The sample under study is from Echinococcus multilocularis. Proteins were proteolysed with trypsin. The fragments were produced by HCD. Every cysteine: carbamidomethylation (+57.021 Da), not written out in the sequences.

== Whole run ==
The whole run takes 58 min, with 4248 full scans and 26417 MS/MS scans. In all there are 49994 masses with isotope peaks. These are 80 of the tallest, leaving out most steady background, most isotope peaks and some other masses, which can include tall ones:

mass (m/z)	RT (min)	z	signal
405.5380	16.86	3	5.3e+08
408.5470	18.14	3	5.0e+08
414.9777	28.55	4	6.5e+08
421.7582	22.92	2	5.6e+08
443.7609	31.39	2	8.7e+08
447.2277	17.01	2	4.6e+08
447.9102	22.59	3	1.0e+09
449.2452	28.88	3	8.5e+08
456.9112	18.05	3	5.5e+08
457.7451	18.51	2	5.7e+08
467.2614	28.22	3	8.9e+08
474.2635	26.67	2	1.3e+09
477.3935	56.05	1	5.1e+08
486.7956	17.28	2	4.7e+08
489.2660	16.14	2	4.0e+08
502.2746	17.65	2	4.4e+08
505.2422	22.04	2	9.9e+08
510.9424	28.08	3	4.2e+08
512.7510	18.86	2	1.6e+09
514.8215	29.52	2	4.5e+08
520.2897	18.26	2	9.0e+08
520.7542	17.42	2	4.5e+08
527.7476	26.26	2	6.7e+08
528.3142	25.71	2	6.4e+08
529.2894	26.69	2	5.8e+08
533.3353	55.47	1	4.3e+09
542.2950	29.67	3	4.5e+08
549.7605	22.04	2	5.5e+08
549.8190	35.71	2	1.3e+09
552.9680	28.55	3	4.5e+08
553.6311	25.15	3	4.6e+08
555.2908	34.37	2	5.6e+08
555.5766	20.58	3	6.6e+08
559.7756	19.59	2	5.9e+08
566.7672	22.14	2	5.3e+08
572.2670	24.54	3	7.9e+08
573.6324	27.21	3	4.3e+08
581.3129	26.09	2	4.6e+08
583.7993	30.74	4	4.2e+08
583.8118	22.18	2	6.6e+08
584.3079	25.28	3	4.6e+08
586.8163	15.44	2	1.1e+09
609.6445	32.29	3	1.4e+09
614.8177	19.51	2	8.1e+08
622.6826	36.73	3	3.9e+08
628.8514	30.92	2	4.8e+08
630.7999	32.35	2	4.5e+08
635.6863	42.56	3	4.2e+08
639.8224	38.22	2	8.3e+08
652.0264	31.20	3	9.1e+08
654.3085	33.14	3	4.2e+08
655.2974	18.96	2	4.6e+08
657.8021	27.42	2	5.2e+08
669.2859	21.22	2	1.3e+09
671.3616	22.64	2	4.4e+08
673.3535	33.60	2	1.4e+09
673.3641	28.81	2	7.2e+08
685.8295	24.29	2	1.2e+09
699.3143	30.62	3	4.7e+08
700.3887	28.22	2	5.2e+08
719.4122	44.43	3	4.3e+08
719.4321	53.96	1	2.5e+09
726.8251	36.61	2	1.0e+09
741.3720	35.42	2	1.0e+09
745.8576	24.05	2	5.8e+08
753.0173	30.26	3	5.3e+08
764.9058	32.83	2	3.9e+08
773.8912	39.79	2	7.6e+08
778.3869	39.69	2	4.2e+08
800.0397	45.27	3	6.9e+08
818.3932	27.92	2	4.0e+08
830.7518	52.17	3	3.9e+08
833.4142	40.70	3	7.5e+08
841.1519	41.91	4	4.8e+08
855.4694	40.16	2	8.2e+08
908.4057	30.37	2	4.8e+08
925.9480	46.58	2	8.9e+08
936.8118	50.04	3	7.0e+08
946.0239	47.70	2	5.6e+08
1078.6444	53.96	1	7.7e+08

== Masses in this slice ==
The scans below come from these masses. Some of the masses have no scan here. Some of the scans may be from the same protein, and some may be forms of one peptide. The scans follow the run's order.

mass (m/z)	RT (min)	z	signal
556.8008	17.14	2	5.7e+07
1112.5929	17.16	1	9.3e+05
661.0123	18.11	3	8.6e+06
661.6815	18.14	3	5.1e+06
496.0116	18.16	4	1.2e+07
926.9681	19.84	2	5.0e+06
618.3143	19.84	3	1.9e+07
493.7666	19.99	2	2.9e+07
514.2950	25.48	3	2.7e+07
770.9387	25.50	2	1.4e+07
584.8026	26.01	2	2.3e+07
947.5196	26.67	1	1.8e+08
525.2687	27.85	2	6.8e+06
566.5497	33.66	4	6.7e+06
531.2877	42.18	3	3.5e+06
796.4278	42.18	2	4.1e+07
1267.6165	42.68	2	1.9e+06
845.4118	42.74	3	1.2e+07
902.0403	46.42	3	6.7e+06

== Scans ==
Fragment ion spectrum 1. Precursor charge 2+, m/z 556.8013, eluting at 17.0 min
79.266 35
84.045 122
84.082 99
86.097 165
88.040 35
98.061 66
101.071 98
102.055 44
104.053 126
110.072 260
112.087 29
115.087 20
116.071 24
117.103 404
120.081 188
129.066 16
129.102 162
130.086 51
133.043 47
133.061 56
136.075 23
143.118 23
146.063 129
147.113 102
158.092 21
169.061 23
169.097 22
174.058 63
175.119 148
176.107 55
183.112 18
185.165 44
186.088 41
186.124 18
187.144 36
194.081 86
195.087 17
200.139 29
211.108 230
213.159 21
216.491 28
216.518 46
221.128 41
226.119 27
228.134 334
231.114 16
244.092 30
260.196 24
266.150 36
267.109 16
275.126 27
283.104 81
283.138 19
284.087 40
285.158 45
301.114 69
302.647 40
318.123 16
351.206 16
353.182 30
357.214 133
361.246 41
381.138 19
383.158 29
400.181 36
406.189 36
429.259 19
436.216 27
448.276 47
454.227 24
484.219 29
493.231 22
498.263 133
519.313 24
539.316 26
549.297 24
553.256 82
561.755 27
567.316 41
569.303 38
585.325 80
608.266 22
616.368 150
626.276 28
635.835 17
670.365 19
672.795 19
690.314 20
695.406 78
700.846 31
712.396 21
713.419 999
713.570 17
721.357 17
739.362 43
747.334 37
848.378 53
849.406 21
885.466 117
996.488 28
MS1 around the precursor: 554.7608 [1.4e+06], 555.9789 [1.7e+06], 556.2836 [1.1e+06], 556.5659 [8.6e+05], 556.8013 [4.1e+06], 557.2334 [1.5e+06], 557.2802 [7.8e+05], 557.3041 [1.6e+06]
Peak assignments: {"147.11": "y1 +K", "260.20": "y2 +L", "361.25": "y3 +T", "448.28": "y4 +S", "519.31": "y5 +A", "616.37": "y6 +P", "713.42": "y7 +P", "357.21": "y7 2+", "885.47": "y9 +GD", "228.13": "b2 +VQ", "285.16": "b3 +G", "400.18": "b4 +D", "129.10": "y1-H2O", "130.09": "y1-NH3", "695.41": "y7-H2O", "498.26": "y10-H2O 2+", "211.11": "b2-NH3", "383.16": "b4-NH3", "200.14": "a2", "158.09": "int. QG-CO", "169.10": "int. PA", "186.09": "int. QG", "266.15": "int. PPA", "301.11": "int. QGD", "353.18": "int. PPAS", "454.23": "int. PPAST", "567.32": "int. PPASTL", "84.05": "imm(Q-NH3)", "84.08": "imm(K-NH3)", "86.10": "imm(L/I)", "88.04": "imm(D)", "101.07": "imm(Q)"}
Rank 1: VQGDPPASTLK
Assignment confidence: high
From: Fatty acid amide hydrolase 1 (EmuJ_000743700, A0A068YC55)

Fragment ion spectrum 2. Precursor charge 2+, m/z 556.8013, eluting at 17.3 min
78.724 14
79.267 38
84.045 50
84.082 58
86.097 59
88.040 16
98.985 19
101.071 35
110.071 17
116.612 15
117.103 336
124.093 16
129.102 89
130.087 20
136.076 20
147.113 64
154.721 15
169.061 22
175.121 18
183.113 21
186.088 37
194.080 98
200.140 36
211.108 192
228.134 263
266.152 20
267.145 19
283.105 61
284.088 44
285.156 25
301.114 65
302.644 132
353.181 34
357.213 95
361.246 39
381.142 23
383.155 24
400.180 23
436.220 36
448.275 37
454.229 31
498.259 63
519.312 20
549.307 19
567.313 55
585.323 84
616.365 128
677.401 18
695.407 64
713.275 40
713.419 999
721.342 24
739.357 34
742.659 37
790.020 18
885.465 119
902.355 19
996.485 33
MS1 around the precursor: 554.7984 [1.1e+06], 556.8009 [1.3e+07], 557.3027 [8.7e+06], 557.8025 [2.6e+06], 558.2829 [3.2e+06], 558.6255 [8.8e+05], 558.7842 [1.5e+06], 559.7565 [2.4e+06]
Same precursor as scan 1 and at about the same time. Recurring here: that scan's y1, y3, y4, y5, y6, y7, y7 2+ and y9.
Peak assignments: {"147.11": "y1 +K", "361.25": "y3 +TL", "448.28": "y4 +S", "519.31": "y5 +A", "616.37": "y6 +P", "713.42": "y7 +P", "357.21": "y7 2+", "885.47": "y9 +GD", "228.13": "b2 +VQ", "285.16": "b3 +G", "400.18": "b4 +D", "129.10": "y1-H2O", "130.09": "y1-NH3", "695.41": "y7-H2O", "996.49": "y10-NH3", "498.26": "y10-H2O 2+", "211.11": "b2-NH3", "267.15": "b3-H2O", "383.16": "b4-NH3", "200.14": "a2", "186.09": "int. QG", "266.15": "int. PPA", "301.11": "int. QGD", "353.18": "int. PPAS", "454.23": "int. PPAST", "567.31": "int. PPASTL", "84.05": "imm(Q-NH3)", "84.08": "imm(K-NH3)", "86.10": "imm(L/I)", "88.04": "imm(D)", "101.07": "imm(Q)"}
Rank 1: VQGDPPASTLK
Assignment confidence: high
From: Fatty acid amide hydrolase 1 (EmuJ_000743700, A0A068YC55)

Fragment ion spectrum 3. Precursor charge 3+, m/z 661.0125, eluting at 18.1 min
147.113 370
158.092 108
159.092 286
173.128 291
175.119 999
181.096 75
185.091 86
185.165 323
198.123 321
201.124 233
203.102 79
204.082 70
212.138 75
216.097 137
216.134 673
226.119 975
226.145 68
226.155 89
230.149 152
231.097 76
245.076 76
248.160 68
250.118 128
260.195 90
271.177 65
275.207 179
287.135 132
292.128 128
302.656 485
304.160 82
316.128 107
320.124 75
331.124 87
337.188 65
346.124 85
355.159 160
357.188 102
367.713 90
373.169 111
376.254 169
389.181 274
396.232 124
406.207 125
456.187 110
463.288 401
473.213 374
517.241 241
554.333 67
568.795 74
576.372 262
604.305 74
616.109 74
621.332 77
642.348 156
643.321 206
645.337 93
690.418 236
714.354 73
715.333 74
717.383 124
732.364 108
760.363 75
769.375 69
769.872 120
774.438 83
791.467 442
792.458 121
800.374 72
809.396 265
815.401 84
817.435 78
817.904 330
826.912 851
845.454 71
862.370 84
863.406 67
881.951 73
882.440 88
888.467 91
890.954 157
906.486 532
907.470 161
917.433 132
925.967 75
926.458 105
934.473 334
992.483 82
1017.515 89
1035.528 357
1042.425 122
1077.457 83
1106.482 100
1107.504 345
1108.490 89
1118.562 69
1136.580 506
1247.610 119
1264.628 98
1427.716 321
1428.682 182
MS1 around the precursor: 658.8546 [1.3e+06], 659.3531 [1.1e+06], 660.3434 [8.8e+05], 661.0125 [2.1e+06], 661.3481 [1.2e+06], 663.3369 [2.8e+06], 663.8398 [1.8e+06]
Peak assignments: {"147.11": "y1 +K", "275.21": "y2 +K", "376.25": "y3 +T", "463.29": "y4 +S", "576.37": "y5 +L", "690.42": "y6 +N", "791.47": "y7 +T", "396.23": "y7 2+", "906.49": "y8 +D", "1035.53": "y9 +E", "1136.58": "y10 +T", "568.80": "y10 2+", "1264.63": "y11 +Q", "1427.72": "y12 +Y", "714.35": "y12 2+", "826.91": "y14 2+ +PQ", "890.95": "y15 2+ +K", "934.47": "y16 2+ +S", "201.12": "b2 +IS", "554.33": "b5 +KPQ", "717.38": "b6 +Y", "845.45": "b7 +Q", "774.44": "y7-NH3", "888.47": "y8-H2O", "1017.52": "y9-H2O", "1118.56": "y10-H2O", "1247.61": "y11-NH3", "769.38": "y13-H2O 2+", "769.87": "y13-NH3 2+", "817.90": "y14-H2O 2+", "881.95": "y15-H2O 2+", "882.44": "y15-NH3 2+", "925.97": "y16-NH3 2+", "173.13": "a2", "198.12": "int. PQ-CO", "203.10": "int. TE-CO", "212.14": "int. TK-H2O", "216.10": "int. TN", "216.13": "int. SK", "226.12": "int. PQ", "226.16": "int. KP", "230.15": "int. TK", "231.10": "int. TE", "245.08": "int. ED", "292.13": "int. QY", "331.12": "int. DTN", "346.12": "int. TED", "389.18": "int. PQY", "517.24": "int. PQYQ"}
Rank 1: ISKPQYQTEDTNLSTKK
Assignment confidence: high
From: Dolichyl-diphosphooligosaccharide--protein glycosyltransferase subunit 1 (EmuJ_000996800, A0A068YBT8)

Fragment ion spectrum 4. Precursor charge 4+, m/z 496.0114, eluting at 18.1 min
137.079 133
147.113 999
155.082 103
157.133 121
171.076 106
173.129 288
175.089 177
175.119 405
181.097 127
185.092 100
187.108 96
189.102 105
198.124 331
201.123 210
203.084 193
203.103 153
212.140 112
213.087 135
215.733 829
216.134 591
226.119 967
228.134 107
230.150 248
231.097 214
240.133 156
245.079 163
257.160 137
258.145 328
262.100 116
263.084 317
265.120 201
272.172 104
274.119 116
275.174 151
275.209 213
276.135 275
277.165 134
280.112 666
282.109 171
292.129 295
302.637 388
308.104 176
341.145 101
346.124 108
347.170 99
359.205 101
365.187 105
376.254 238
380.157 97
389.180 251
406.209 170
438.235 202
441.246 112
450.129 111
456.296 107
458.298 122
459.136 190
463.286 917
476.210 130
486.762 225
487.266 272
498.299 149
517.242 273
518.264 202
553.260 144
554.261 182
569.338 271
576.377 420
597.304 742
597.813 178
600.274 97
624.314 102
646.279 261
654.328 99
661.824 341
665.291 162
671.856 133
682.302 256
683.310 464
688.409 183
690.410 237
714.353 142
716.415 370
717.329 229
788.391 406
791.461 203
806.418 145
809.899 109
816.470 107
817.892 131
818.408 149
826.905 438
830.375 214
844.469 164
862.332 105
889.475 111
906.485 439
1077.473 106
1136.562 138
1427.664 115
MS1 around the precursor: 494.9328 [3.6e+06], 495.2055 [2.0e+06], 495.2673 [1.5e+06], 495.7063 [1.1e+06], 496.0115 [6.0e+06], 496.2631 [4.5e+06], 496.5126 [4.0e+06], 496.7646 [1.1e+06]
Same neutral mass as scan 3, in a different charge state and at about the same time. The peaks in common include that scan's y4, y5, y6, y7, y8, y10, y12 2+ and y14 2+.
Peak assignments: {"147.11": "y1 +K", "275.21": "y2 +K", "376.25": "y3 +T", "463.29": "y4 +S", "576.38": "y5 +L", "690.41": "y6 +N", "791.46": "y7 +T", "906.49": "y8 +D", "518.26": "y9 2+ +E", "1136.56": "y10 +T", "714.35": "y12 2+ +YQ", "826.91": "y14 2+ +PQ", "201.12": "b2 +IS", "359.21": "b6 2+", "889.48": "y8-NH3", "624.31": "y11-NH3 2+", "817.89": "y14-H2O 2+", "818.41": "y14-NH3 2+", "173.13": "a2", "346.12": "int. TED", "389.18": "int. PQY", "441.25": "int. SKPQ", "517.24": "int. PQYQ"}
Rank 1: ISKPQYQTEDTNLSTKK
Assignment confidence: high
From: Dolichyl-diphosphooligosaccharide--protein glycosyltransferase subunit 1 (EmuJ_000996800, A0A068YBT8)

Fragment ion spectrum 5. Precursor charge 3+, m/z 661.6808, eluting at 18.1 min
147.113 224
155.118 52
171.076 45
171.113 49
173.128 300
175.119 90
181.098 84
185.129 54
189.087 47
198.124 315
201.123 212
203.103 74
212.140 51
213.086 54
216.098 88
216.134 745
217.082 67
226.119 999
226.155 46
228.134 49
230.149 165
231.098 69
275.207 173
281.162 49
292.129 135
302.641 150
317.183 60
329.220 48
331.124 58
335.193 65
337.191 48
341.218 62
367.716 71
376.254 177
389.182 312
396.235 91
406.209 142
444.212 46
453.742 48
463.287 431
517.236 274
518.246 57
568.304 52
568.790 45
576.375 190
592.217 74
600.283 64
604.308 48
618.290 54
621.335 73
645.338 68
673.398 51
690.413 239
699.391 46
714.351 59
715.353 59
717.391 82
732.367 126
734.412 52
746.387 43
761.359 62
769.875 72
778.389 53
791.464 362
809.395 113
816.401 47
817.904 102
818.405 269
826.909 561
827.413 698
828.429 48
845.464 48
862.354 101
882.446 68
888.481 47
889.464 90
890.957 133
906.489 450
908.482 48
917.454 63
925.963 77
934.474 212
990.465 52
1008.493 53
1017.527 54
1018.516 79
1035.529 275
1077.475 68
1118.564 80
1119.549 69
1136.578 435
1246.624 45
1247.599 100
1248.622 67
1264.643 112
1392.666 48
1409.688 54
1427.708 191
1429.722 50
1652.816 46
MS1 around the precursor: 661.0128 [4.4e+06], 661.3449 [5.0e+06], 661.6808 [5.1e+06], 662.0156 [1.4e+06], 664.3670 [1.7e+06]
Peak assignments: {"147.11": "y1 +K", "275.21": "y2 +K", "376.25": "y3 +T", "463.29": "y4 +S", "576.38": "y5 +L", "690.41": "y6 +N", "791.46": "y7 +T", "396.24": "y7 2+", "906.49": "y8 +D", "453.74": "y8 2+", "1035.53": "y9 +E", "1136.58": "y10 +T", "568.79": "y10 2+", "1264.64": "y11 +Q", "1427.71": "y12 +Y", "714.35": "y12 2+", "778.39": "y13 2+ +Q", "1652.82": "y14 +P", "826.91": "y14 2+", "890.96": "y15 2+ +K", "934.47": "y16 2+ +S", "201.12": "b2 +IS", "329.22": "b3 +K", "717.39": "b6 +PQY", "845.46": "b7 +Q", "673.40": "y6-NH3", "888.48": "y8-H2O", "889.46": "y8-NH3", "1017.53": "y9-H2O", "1018.52": "y9-NH3", "1118.56": "y10-H2O", "1119.55": "y10-NH3", "1246.62": "y11-H2O", "1247.60": "y11-NH3", "1409.69": "y12-H2O", "769.88": "y13-NH3 2+", "817.90": "y14-H2O 2+", "818.41": "y14-NH3 2+", "882.45": "y15-NH3 2+", "925.96": "y16-NH3 2+", "699.39": "b6-H2O", "828.43": "b7-NH3", "173.13": "a2", "171.08": "int. ST-H2O", "189.09": "int. ST", "198.12": "int. PQ-CO", "203.10": "int. TE-CO", "212.14": "int. TK-H2O", "213.09": "int. TE-H2O", "216.10": "int. TN", "216.13": "int. SK", "217.08": "int. DT", "226.12": "int. PQ", "226.16": "int. KP", "228.13": "int. NL", "230.15": "int. TK", "231.10": "int. TE", "292.13": "int. QY", "317.18": "int. STK", "331.12": "int. DTN", "389.18": "int. PQY", "444.21": "int. DTNL", "618.29": "int. PQYQT", "827.41": "y14 2+ iso1"}
Rank 1: ISKPQYQTEDTNLSTKK selected as M+2
Assignment confidence: high
From: Dolichyl-diphosphooligosaccharide--protein glycosyltransferase subunit 1 (EmuJ_000996800, A0A068YBT8)

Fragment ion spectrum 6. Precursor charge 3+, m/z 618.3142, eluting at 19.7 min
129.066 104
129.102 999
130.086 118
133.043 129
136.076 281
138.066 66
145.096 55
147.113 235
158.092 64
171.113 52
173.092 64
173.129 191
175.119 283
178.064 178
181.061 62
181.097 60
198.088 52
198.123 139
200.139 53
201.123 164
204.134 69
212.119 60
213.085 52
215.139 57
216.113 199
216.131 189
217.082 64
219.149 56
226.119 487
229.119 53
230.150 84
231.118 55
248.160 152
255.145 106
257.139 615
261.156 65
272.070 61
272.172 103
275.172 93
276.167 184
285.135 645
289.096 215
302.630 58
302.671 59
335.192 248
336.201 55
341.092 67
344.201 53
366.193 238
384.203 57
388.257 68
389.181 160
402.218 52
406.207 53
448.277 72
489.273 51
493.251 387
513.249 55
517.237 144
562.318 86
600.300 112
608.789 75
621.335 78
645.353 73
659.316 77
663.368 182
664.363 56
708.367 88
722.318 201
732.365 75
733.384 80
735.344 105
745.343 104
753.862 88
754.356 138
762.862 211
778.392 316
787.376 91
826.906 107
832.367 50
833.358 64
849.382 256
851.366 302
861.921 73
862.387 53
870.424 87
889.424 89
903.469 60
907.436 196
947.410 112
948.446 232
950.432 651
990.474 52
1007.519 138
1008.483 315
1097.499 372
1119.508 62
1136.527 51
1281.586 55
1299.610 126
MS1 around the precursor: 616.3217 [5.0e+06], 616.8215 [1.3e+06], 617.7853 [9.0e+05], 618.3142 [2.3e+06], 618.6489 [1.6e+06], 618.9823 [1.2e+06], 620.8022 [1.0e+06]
Against scan 3, this peptide measures about 128.09 Da lighter. The peaks in common include scan 3's b2 and y1. Moved by the same mass: that scan's y3 to 248.16 (y2 here), y4 to 335.19 (y3 here), y5 to 448.28 (y4 here), y6 to 562.32 (y5 here), y7 to 663.37 (y6 here).
Peak assignments: {"147.11": "y1 +K", "248.16": "y2 +T", "335.19": "y3 +S", "448.28": "y4 +L", "562.32": "y5 +N", "663.37": "y6 +T", "778.39": "y7 +D", "907.44": "y8 +E", "1008.48": "y9 +T", "1299.61": "y11 +YQ", "762.86": "y13 2+ +PQ", "826.91": "y14 2+ +K", "870.42": "y15 2+ +S", "201.12": "b2 +IS", "129.10": "y1-H2O", "130.09": "y1-NH3", "230.15": "y2-H2O", "216.13": "y4-NH3 2+", "645.35": "y6-H2O", "889.42": "y8-H2O", "990.47": "y9-H2O", "1119.51": "y10-NH3", "1281.59": "y11-H2O", "753.86": "y13-H2O 2+", "754.36": "y13-NH3 2+", "861.92": "y15-NH3 2+", "173.13": "a2", "389.18": "int. PQY", "517.24": "int. PQYQ", "136.08": "imm(Y)"}
Rank 1: ISKPQYQTEDTNLSTK
Assignment confidence: high
From: Dolichyl-diphosphooligosaccharide--protein glycosyltransferase subunit 1 (EmuJ_000996800, A0A068YBT8)

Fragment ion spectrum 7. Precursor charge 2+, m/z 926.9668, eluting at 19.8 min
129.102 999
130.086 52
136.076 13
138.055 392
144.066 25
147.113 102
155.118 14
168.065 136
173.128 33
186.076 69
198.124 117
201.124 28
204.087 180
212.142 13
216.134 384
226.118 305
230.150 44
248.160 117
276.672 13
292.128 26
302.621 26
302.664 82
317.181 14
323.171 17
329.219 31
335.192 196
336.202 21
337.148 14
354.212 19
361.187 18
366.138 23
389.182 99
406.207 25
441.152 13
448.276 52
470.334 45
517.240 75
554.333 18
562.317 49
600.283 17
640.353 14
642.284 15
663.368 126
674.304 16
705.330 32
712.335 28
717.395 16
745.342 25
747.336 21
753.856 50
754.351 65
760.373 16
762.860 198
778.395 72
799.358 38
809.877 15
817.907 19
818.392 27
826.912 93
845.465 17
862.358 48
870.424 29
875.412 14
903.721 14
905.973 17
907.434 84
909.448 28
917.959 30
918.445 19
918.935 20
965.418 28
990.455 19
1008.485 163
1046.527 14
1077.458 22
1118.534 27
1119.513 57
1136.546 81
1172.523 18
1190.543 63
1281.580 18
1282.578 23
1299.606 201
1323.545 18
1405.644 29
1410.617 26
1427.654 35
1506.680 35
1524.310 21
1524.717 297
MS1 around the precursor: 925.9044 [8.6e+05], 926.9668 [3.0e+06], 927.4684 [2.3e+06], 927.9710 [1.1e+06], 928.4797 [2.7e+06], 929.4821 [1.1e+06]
The same neutral mass as scan 6, in a different charge state and at about the same time. The peaks in common include that scan's y6, y7, y8, y9, y11, y13 2+, y14 2+ and y15 2+.
Peak assignments: {"147.11": "y1 +K", "248.16": "y2 +T", "335.19": "y3 +S", "448.28": "y4 +L", "562.32": "y5 +N", "663.37": "y6 +T", "778.40": "y7 +D", "907.43": "y8 +E", "1008.49": "y9 +T", "1136.55": "y10 +Q", "1299.61": "y11 +Y", "1427.65": "y12 +Q", "1524.72": "y13 +P", "762.86": "y13 2+", "826.91": "y14 2+ +K", "870.42": "y15 2+ +S", "201.12": "b2 +IS", "329.22": "b3 +K", "554.33": "b5 +PQ", "717.40": "b6 +Y", "1405.64": "b12", "129.10": "y1-H2O", "130.09": "y1-NH3", "230.15": "y2-H2O", "317.18": "y3-H2O", "760.37": "y7-H2O", "1118.53": "y10-H2O", "1119.51": "y10-NH3", "1281.58": "y11-H2O", "1282.58": "y11-NH3", "705.33": "y12-H2O 2+", "753.86": "y13-H2O 2+", "754.35": "y13-NH3 2+", "817.91": "y14-H2O 2+", "818.39": "y14-NH3 2+", "173.13": "a2", "917.96": "prec-H2O 2+", "918.45": "prec-NH3 2+", "198.12": "int. PQ-CO", "216.13": "int. SK", "226.12": "int. PQ", "292.13": "int. QY", "354.21": "int. KPQ", "389.18": "int. PQY", "517.24": "int. PQYQ", "747.34": "int. PQYQTE", "136.08": "imm(Y)"}
Rank 1: ISKPQYQTEDTNLSTK
Assignment confidence: high
From: Dolichyl-diphosphooligosaccharide--protein glycosyltransferase subunit 1 (EmuJ_000996800, A0A068YBT8)

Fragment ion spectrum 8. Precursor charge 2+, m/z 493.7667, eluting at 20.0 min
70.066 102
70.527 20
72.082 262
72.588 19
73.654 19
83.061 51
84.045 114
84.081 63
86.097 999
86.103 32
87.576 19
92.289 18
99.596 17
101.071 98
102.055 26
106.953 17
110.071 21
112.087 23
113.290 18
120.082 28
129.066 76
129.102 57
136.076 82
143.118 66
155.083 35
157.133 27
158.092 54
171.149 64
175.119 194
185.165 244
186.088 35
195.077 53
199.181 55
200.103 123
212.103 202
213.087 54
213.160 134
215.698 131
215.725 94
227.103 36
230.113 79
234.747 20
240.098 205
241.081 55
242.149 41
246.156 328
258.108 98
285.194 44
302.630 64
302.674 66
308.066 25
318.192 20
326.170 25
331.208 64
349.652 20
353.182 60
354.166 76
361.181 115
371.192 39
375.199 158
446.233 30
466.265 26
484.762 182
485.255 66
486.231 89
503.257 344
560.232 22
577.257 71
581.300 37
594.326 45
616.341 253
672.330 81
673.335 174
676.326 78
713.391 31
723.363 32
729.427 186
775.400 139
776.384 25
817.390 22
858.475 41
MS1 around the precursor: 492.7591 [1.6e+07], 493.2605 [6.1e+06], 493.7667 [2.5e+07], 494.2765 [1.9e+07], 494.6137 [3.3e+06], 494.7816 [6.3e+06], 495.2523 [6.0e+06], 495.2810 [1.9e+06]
Peak assignments: {"175.12": "y1 +R", "246.16": "y2 +A", "375.20": "y3 +E", "503.26": "y4 +Q", "616.34": "y5 +L", "729.43": "y6 +L", "858.48": "y7 +E", "258.11": "b2 +QE", "371.19": "b3 +L", "158.09": "y1-NH3", "486.23": "y4-NH3", "240.10": "b2-H2O", "241.08": "b2-NH3", "353.18": "b3-H2O", "354.17": "b3-NH3", "466.27": "b4-H2O", "594.33": "b5-H2O", "723.36": "b6-H2O", "101.07": "a1", "230.11": "a2", "484.76": "prec-H2O 2+", "485.26": "prec-NH3 2+", "242.15": "int. LQ", "84.05": "imm(E-H2O)", "86.10": "imm(L/I)", "102.06": "imm(E)", "112.09": "imm(R-NH3)"}
Rank 1: QELLQEAR
Assignment confidence: high
From: Fatty acid amide hydrolase 1 (EmuJ_000743700, A0A068YC55)

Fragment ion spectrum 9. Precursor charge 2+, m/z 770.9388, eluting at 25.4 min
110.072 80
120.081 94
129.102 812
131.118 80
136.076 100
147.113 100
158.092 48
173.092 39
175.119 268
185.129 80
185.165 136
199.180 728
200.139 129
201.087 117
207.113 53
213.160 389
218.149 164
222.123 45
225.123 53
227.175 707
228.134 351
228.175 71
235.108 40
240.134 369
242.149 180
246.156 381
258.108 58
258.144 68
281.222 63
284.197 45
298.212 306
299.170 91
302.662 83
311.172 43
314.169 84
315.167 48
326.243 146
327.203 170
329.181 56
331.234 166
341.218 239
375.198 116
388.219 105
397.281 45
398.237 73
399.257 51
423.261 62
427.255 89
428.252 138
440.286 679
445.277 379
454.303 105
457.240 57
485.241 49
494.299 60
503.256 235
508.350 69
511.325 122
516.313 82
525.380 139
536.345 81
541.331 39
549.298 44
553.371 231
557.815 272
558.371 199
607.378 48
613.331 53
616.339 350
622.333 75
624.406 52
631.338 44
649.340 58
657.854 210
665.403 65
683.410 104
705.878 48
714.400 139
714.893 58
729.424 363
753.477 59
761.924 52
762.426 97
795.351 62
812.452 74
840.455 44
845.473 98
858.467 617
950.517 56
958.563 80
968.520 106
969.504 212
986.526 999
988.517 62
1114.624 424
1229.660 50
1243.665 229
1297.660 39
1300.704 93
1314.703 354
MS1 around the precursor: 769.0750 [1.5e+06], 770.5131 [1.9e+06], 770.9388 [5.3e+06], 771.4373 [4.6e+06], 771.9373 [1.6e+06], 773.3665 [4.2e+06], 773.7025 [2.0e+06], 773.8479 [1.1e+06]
Against scan 8, the neutral mass is about 554.34 Da heavier. Shared peaks include scan 8's y1, y2, y3, y4, y5, y6 and y7. Moved by the same mass: scan 8's b2 to 812.45 (b7 here).
Peak assignments: {"175.12": "y1 +R", "246.16": "y2 +A", "375.20": "y3 +E", "503.26": "y4 +Q", "616.34": "y5 +L", "729.42": "y6 +L", "858.47": "y7 +E", "986.53": "y8 +Q", "1114.62": "y9 +K", "557.82": "y9 2+", "1243.67": "y10 +E", "622.33": "y10 2+", "1314.70": "y11 +A", "657.85": "y11 2+", "714.40": "y12 2+ +L", "227.18": "b2 +LL", "298.21": "b3 +A", "427.26": "b4 +E", "683.41": "b6 +KQ", "812.45": "b7 +E", "158.09": "y1-NH3", "840.46": "y7-H2O", "968.52": "y8-H2O", "969.50": "y8-NH3", "549.30": "y9-NH3 2+", "613.33": "y10-H2O 2+", "649.34": "y11-NH3 2+", "705.88": "y12-NH3 2+", "665.40": "b6-H2O", "199.18": "a2", "399.26": "a4", "762.43": "prec-NH3 2+", "173.09": "int. AE-CO", "185.13": "int. LA", "201.09": "int. AE", "240.13": "int. EK-H2O", "242.15": "int. LQ", "258.11": "int. QE", "258.14": "int. EK", "311.17": "int. AEK-H2O", "314.17": "int. LAE", "329.18": "int. AEK", "457.24": "int. AEKQ"}
Rank 1: LLAEKQELLQEAR
Assignment confidence: high
From: Fatty acid amide hydrolase 1 (EmuJ_000743700, A0A068YC55)

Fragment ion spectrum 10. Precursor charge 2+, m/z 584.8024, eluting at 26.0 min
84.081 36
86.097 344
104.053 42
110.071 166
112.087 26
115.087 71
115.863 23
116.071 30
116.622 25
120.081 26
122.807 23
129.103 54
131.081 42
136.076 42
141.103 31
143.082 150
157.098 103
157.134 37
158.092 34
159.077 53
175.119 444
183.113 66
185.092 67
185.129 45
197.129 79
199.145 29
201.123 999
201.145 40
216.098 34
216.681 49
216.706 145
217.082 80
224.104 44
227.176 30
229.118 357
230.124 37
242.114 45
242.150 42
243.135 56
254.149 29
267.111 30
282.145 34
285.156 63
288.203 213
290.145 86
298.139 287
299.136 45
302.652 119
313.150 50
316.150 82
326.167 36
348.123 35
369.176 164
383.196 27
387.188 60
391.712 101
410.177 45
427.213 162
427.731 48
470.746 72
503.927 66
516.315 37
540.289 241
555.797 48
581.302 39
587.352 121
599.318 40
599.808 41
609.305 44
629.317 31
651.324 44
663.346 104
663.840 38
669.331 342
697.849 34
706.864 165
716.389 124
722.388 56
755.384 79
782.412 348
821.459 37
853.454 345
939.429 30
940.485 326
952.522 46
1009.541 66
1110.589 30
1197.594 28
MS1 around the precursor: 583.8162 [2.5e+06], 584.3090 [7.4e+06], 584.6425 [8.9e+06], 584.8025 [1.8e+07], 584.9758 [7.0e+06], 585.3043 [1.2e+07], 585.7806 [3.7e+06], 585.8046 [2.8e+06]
Peak assignments: {"175.12": "y1 +R", "290.15": "y2 +D", "540.29": "y4 +IH", "669.33": "y5 +E", "782.41": "y6 +L", "391.71": "y6 2+", "853.45": "y7 +A", "940.49": "y8 +S", "470.75": "y8 2+", "229.12": "b2 +DL", "316.15": "b3 +S", "387.19": "b4 +A", "629.32": "b6 +LE", "158.09": "y1-NH3", "410.18": "y3-NH3", "651.32": "y5-H2O", "326.17": "y5-H2O 2+", "383.20": "y6-NH3 2+", "298.14": "b3-H2O", "369.18": "b4-H2O", "201.12": "a2", "131.08": "int. SA-CO", "157.13": "int. AL-CO", "159.08": "int. SA", "185.13": "int. AL", "243.14": "int. LE", "86.10": "imm(L/I)", "110.07": "imm(H)", "112.09": "imm(R-NH3)", "230.12": "b2 iso1"}
Rank 1: DLSALEIHDR
Assignment confidence: high
From: Fatty acid amide hydrolase 1 (EmuJ_000743700, A0A068YC55)
Likely co-fragmented peptide: AAVPSGASTGVHEAVELR, charge 3, m/z 584.31; its peaks: b2 143.08, b3 242.15, y2 288.20, y4 516.32, y5 587.35, y6 716.39, y8 952.52, y9 1009.54, y10 1110.59

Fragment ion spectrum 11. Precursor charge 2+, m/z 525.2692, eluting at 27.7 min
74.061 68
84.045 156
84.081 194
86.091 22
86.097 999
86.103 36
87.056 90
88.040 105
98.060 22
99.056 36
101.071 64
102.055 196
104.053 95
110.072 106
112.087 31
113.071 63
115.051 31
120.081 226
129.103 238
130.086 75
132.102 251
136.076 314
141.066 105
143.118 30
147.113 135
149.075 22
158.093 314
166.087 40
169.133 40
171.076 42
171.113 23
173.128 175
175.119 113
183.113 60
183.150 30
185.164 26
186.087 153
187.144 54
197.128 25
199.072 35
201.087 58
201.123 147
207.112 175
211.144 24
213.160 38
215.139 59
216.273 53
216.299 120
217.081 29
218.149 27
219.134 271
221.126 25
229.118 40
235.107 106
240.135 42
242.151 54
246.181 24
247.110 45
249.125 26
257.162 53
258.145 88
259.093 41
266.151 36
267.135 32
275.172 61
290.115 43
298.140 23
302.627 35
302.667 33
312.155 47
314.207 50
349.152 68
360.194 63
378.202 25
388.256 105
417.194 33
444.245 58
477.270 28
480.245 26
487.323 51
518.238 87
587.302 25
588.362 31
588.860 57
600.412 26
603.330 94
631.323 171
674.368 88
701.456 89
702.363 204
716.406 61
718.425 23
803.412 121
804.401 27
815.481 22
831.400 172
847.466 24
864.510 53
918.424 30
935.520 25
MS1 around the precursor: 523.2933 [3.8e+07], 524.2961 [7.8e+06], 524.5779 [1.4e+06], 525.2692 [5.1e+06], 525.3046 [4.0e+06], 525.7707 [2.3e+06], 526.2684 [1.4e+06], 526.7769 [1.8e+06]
Peak assignments: {"132.10": "y1 +L", "219.13": "y2 +S", "417.19": "b3 +RME", "518.24": "b4 +T", "631.32": "b5 +I", "702.36": "b6 +A", "831.40": "b7 +E", "918.42": "b8 +S", "201.12": "y2-H2O", "603.33": "a5", "674.37": "a6", "803.41": "a7", "74.06": "imm(T)", "84.05": "imm(E-H2O)", "86.10": "imm(L/I)", "102.06": "imm(E)", "104.05": "imm(M)", "112.09": "imm(R-NH3)"}
Rank 1: RMETIAESL
Assignment confidence: high
From: Dolichyl-diphosphooligosaccharide--protein glycosyltransferase subunit 1 (EmuJ_000996800, A0A068YBT8)

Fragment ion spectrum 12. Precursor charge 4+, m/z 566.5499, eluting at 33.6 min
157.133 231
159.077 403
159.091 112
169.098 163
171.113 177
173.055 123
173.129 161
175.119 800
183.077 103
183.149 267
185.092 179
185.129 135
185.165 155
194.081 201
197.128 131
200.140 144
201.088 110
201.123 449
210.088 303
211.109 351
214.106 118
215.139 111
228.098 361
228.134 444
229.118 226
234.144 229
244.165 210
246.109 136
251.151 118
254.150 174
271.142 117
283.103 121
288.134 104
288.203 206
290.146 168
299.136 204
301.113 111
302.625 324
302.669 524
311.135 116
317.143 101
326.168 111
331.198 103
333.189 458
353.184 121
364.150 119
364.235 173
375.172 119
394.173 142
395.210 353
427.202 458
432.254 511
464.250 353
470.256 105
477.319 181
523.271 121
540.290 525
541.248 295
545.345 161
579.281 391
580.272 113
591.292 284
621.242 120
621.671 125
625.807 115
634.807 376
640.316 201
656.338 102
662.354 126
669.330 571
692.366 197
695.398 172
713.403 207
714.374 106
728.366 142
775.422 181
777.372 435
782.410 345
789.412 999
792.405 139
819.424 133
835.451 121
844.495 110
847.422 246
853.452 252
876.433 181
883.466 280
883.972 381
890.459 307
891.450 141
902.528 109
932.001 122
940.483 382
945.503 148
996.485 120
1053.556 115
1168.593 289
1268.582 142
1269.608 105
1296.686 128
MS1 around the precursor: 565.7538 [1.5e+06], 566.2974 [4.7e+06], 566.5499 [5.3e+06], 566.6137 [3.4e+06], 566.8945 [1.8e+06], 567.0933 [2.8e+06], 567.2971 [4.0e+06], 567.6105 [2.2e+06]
Peak assignments: {"175.12": "y1 +R", "290.15": "y2 +D", "427.20": "y3 +H", "214.11": "y3 2+", "540.29": "y4 +I", "669.33": "y5 +E", "782.41": "y6 +L", "853.45": "y7 +A", "940.48": "y8 +S", "1053.56": "y9 +L", "1168.59": "y10 +D", "1296.69": "y11 +K", "883.47": "y16 2+", "932.00": "y17 2+ +P", "621.67": "y17 3+", "228.13": "b2 +VQ", "326.17": "y5-H2O 2+", "835.45": "y7-H2O", "211.11": "b2-NH3", "200.14": "a2", "301.11": "int. QGD", "353.18": "int. PPAS", "883.97": "y16 2+ iso1"}
Rank 1: VQGDPPASTLKDLSALEIHDR selected as M+1
Assignment confidence: high
From: Fatty acid amide hydrolase 1 (EmuJ_000743700, A0A068YC55)

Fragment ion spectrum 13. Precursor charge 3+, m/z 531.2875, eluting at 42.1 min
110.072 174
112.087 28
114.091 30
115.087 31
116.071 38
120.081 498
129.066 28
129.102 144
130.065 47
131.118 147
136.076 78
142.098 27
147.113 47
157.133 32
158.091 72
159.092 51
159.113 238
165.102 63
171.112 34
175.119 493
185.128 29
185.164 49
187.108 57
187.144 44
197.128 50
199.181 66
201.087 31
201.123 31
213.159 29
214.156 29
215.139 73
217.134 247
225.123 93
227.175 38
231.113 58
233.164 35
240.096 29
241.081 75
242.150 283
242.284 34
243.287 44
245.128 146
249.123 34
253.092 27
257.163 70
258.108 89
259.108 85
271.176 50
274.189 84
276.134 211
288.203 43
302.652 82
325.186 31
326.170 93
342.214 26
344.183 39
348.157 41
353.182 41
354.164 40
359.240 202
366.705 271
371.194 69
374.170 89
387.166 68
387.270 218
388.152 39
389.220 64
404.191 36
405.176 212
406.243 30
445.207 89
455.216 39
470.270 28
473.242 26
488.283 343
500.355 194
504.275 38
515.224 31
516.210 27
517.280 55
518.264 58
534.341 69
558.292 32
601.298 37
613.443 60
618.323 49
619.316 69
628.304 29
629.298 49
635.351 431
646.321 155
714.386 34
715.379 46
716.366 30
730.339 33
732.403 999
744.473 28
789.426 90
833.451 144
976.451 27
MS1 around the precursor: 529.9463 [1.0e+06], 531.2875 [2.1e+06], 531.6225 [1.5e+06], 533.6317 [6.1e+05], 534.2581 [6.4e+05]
Peak assignments: {"175.12": "y1 +R", "288.20": "y2 +L", "359.24": "y3 +A", "488.28": "y4 +E", "635.35": "y5 +F", "732.40": "y6 +P", "366.71": "y6 2+", "833.45": "y7 +T", "242.15": "b2 +LQ", "389.22": "b3 +F", "517.28": "b4 +Q", "646.32": "b5 +E", "158.09": "y1-NH3", "271.18": "y2-NH3", "342.21": "y3-NH3", "470.27": "y4-H2O", "618.32": "y5-NH3", "714.39": "y6-H2O", "715.38": "y6-NH3", "225.12": "b2-NH3", "628.30": "b5-H2O", "629.30": "b5-NH3", "214.16": "a2", "157.13": "int. AL-CO", "185.13": "int. AL", "187.14": "int. IT-CO", "197.13": "int. IT-H2O", "201.09": "int. EA", "215.14": "int. IT", "217.13": "int. PF-CO", "240.10": "int. QE-H2O", "245.13": "int. PF", "258.11": "int. QE", "276.13": "int. QF", "326.17": "int. EIT-H2O", "344.18": "int. EIT", "348.16": "int. FEA", "353.18": "int. QEI-H2O", "371.19": "int. QEI", "374.17": "int. PFE", "387.17": "int. FQE-H2O", "404.19": "int. QFQ", "405.18": "int. FQE", "445.21": "int. PFEA", "518.26": "int. FQEI", "558.29": "int. PFEAL", "112.09": "imm(R-NH3)", "120.08": "imm(F)"}
Rank 1: LQFQEITPFEALR
Assignment confidence: high
From: Fatty acid amide hydrolase 1 (EmuJ_000743700, A0A068YC55)

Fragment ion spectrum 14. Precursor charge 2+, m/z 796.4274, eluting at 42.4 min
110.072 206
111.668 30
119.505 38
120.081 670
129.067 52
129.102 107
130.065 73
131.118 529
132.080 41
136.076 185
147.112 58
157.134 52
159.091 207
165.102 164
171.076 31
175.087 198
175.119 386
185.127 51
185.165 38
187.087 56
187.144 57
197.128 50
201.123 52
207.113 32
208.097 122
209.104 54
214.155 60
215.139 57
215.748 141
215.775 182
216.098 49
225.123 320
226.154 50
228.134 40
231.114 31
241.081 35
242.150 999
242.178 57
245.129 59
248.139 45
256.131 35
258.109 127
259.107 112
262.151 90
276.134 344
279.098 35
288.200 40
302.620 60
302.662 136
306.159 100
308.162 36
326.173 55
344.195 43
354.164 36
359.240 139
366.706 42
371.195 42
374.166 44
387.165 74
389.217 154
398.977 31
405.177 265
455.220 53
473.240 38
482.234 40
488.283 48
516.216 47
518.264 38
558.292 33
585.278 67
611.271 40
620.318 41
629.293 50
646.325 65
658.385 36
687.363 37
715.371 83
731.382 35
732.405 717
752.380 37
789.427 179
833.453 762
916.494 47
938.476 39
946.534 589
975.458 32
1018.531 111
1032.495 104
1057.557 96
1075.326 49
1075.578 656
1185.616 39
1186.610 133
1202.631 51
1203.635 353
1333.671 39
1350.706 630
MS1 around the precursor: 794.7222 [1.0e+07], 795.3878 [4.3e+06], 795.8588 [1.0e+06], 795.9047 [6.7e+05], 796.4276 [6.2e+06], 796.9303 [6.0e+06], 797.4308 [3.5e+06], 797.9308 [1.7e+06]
Same neutral mass as scan 13, at another charge and at about the same time. Recurring here: scan 13's b5, y1, y2, y3, y4, y6, y6 2+ and y7.
Peak assignments: {"175.12": "y1 +R", "288.20": "y2 +L", "359.24": "y3 +A", "488.28": "y4 +E", "732.41": "y6 +PF", "366.71": "y6 2+", "833.45": "y7 +T", "946.53": "y8 +I", "1075.58": "y9 +E", "1203.64": "y10 +Q", "1350.71": "y11 +F", "242.15": "b2 +LQ", "389.22": "b3 +F", "646.33": "b5 +QE", "715.37": "y6-NH3", "1185.62": "y10-H2O", "1186.61": "y10-NH3", "1333.67": "y11-NH3", "225.12": "b2-NH3", "629.29": "b5-NH3", "214.16": "a2", "157.13": "int. AL-CO", "185.13": "int. AL", "187.14": "int. IT-CO", "197.13": "int. IT-H2O", "215.14": "int. IT", "245.13": "int. PF", "248.14": "int. QF-CO", "258.11": "int. QE", "276.13": "int. QF", "371.20": "int. QEI", "387.17": "int. FQE-H2O", "405.18": "int. FQE", "518.26": "int. FQEI", "558.29": "int. PFEAL", "120.08": "imm(F)"}
Rank 1: LQFQEITPFEALR
Assignment confidence: high
From: Fatty acid amide hydrolase 1 (EmuJ_000743700, A0A068YC55)

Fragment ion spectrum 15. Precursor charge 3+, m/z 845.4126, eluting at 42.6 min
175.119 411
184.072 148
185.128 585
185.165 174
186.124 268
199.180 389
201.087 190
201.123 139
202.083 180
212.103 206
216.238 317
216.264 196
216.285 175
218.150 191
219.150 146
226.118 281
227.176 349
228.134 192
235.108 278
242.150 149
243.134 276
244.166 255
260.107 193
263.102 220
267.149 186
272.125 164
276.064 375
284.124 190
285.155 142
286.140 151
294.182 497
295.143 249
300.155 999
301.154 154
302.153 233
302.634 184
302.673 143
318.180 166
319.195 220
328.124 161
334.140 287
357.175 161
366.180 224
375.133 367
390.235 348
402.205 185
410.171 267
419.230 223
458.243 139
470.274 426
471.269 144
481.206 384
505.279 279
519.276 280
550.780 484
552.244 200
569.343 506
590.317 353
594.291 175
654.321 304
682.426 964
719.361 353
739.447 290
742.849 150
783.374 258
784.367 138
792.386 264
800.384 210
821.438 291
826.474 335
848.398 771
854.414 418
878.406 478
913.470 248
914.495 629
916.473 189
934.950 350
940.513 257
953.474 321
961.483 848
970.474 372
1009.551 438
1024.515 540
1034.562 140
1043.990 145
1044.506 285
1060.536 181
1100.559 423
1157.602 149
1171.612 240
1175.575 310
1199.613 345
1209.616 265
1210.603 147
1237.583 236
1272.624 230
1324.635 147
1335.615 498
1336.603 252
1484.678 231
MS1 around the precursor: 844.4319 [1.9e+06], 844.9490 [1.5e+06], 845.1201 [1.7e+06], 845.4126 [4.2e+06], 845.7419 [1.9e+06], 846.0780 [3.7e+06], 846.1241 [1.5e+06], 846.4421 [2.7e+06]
Peak assignments: {"218.15": "y2 +AK", "319.20": "y3 +T", "390.24": "y4 +A", "519.28": "y5 +E", "590.32": "y6 +A", "719.36": "y7 +E", "848.40": "y8 +E", "961.48": "y9 +I", "1060.54": "y10 +V", "1175.58": "y11 +D", "1335.62": "y12 +C", "470.27": "b4", "569.34": "b5 +V", "682.43": "b6 +L", "739.45": "b7 +G", "826.47": "b8 +S", "940.51": "b9 +N", "1100.56": "b10 +C", "550.78": "b10 2+", "1199.61": "b11 +V", "201.12": "y2-NH3", "272.13": "int. AEA", "375.13": "int. VCD"}
Rank 1: RVVDVLGSNCVCDVIEEAEATAK
Assignment confidence: high
From: Fatty acid amide hydrolase 1 (EmuJ_000743700, A0A068YC55)

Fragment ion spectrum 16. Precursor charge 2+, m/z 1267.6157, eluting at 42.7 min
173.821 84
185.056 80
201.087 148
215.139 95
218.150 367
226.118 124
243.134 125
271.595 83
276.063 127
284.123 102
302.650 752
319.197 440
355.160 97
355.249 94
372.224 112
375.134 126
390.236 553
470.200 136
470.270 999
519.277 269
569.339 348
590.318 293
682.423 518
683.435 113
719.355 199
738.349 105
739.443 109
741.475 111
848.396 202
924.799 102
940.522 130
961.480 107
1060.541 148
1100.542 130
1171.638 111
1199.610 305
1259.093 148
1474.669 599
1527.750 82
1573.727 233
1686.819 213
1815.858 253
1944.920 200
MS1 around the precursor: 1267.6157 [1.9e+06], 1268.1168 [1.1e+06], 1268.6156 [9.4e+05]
Same neutral mass as scan 15, at another charge and at about the same time. Shared peaks include scan 15's y3, y4, y5, y6, y7, y8, y9 and y10.
Peak assignments: {"218.15": "y2 +AK", "319.20": "y3 +T", "390.24": "y4 +A", "519.28": "y5 +E", "590.32": "y6 +A", "719.36": "y7 +E", "848.40": "y8 +E", "961.48": "y9 +I", "1060.54": "y10 +V", "355.25": "b3 +RVV", "470.27": "b4 +D", "569.34": "b5 +V", "682.42": "b6 +L", "739.44": "b7 +G", "940.52": "b9 +SN", "1100.54": "b10 +C", "1199.61": "b11 +V", "1474.67": "b13 +CD", "1573.73": "b14 +V", "1686.82": "b15 +I", "1815.86": "b16 +E", "1944.92": "b17 +E", "372.22": "y4-H2O", "1259.09": "prec-NH3 2+", "201.09": "int. EA", "215.14": "int. IE-CO", "243.13": "int. IE", "276.06": "int. CD", "375.13": "int. VCD"}
Rank 1: RVVDVLGSNCVCDVIEEAEATAK
Assignment confidence: high
From: Fatty acid amide hydrolase 1 (EmuJ_000743700, A0A068YC55)

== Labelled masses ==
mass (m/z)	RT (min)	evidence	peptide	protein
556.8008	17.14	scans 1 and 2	VQGDPPASTLK	Fatty acid amide hydrolase 1 (A0A068YC55)
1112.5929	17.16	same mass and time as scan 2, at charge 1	VQGDPPASTLK	Fatty acid amide hydrolase 1 (A0A068YC55)
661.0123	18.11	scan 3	ISKPQYQTEDTNLSTKK	Dolichyl-diphosphooligosaccharide--protein glycosyltransferase subunit 1 (A0A068YBT8)
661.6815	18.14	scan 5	ISKPQYQTEDTNLSTKK selected as M+2	Dolichyl-diphosphooligosaccharide--protein glycosyltransferase subunit 1 (A0A068YBT8)
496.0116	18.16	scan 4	ISKPQYQTEDTNLSTKK	Dolichyl-diphosphooligosaccharide--protein glycosyltransferase subunit 1 (A0A068YBT8)
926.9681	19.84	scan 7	ISKPQYQTEDTNLSTK	Dolichyl-diphosphooligosaccharide--protein glycosyltransferase subunit 1 (A0A068YBT8)
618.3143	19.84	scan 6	ISKPQYQTEDTNLSTK	Dolichyl-diphosphooligosaccharide--protein glycosyltransferase subunit 1 (A0A068YBT8)
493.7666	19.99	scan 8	QELLQEAR	Fatty acid amide hydrolase 1 (A0A068YC55)
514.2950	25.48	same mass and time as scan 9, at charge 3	LLAEKQELLQEAR	Fatty acid amide hydrolase 1 (A0A068YC55)
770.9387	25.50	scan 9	LLAEKQELLQEAR	Fatty acid amide hydrolase 1 (A0A068YC55)
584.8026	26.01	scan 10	DLSALEIHDR	Fatty acid amide hydrolase 1 (A0A068YC55)
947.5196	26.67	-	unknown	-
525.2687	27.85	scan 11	RMETIAESL	Dolichyl-diphosphooligosaccharide--protein glycosyltransferase subunit 1 (A0A068YBT8)
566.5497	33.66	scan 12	VQGDPPASTLKDLSALEIHDR selected as M+1	Fatty acid amide hydrolase 1 (A0A068YC55)
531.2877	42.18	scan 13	LQFQEITPFEALR	Fatty acid amide hydrolase 1 (A0A068YC55)
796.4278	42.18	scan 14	LQFQEITPFEALR	Fatty acid amide hydrolase 1 (A0A068YC55)
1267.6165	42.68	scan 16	RVVDVLGSNCVCDVIEEAEATAK	Fatty acid amide hydrolase 1 (A0A068YC55)
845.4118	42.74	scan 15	RVVDVLGSNCVCDVIEEAEATAK	Fatty acid amide hydrolase 1 (A0A068YC55)
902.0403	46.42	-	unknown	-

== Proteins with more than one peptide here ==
- Scans 1, 2, 8, 9, 10, 12, 13, 14, 15 and 16: 7 peptides of Fatty acid amide hydrolase 1 (EmuJ_000743700, A0A068YC55). These scans cover residues 53-65, 72-105 and 110-132 of its 593 residues.
- Scans 3, 4, 5, 6, 7 and 11: 3 peptides of Dolichyl-diphosphooligosaccharide--protein glycosyltransferase subunit 1 (EmuJ_000996800, A0A068YBT8). These scans cover residues 556-572 and 578-586 of its 586 residues.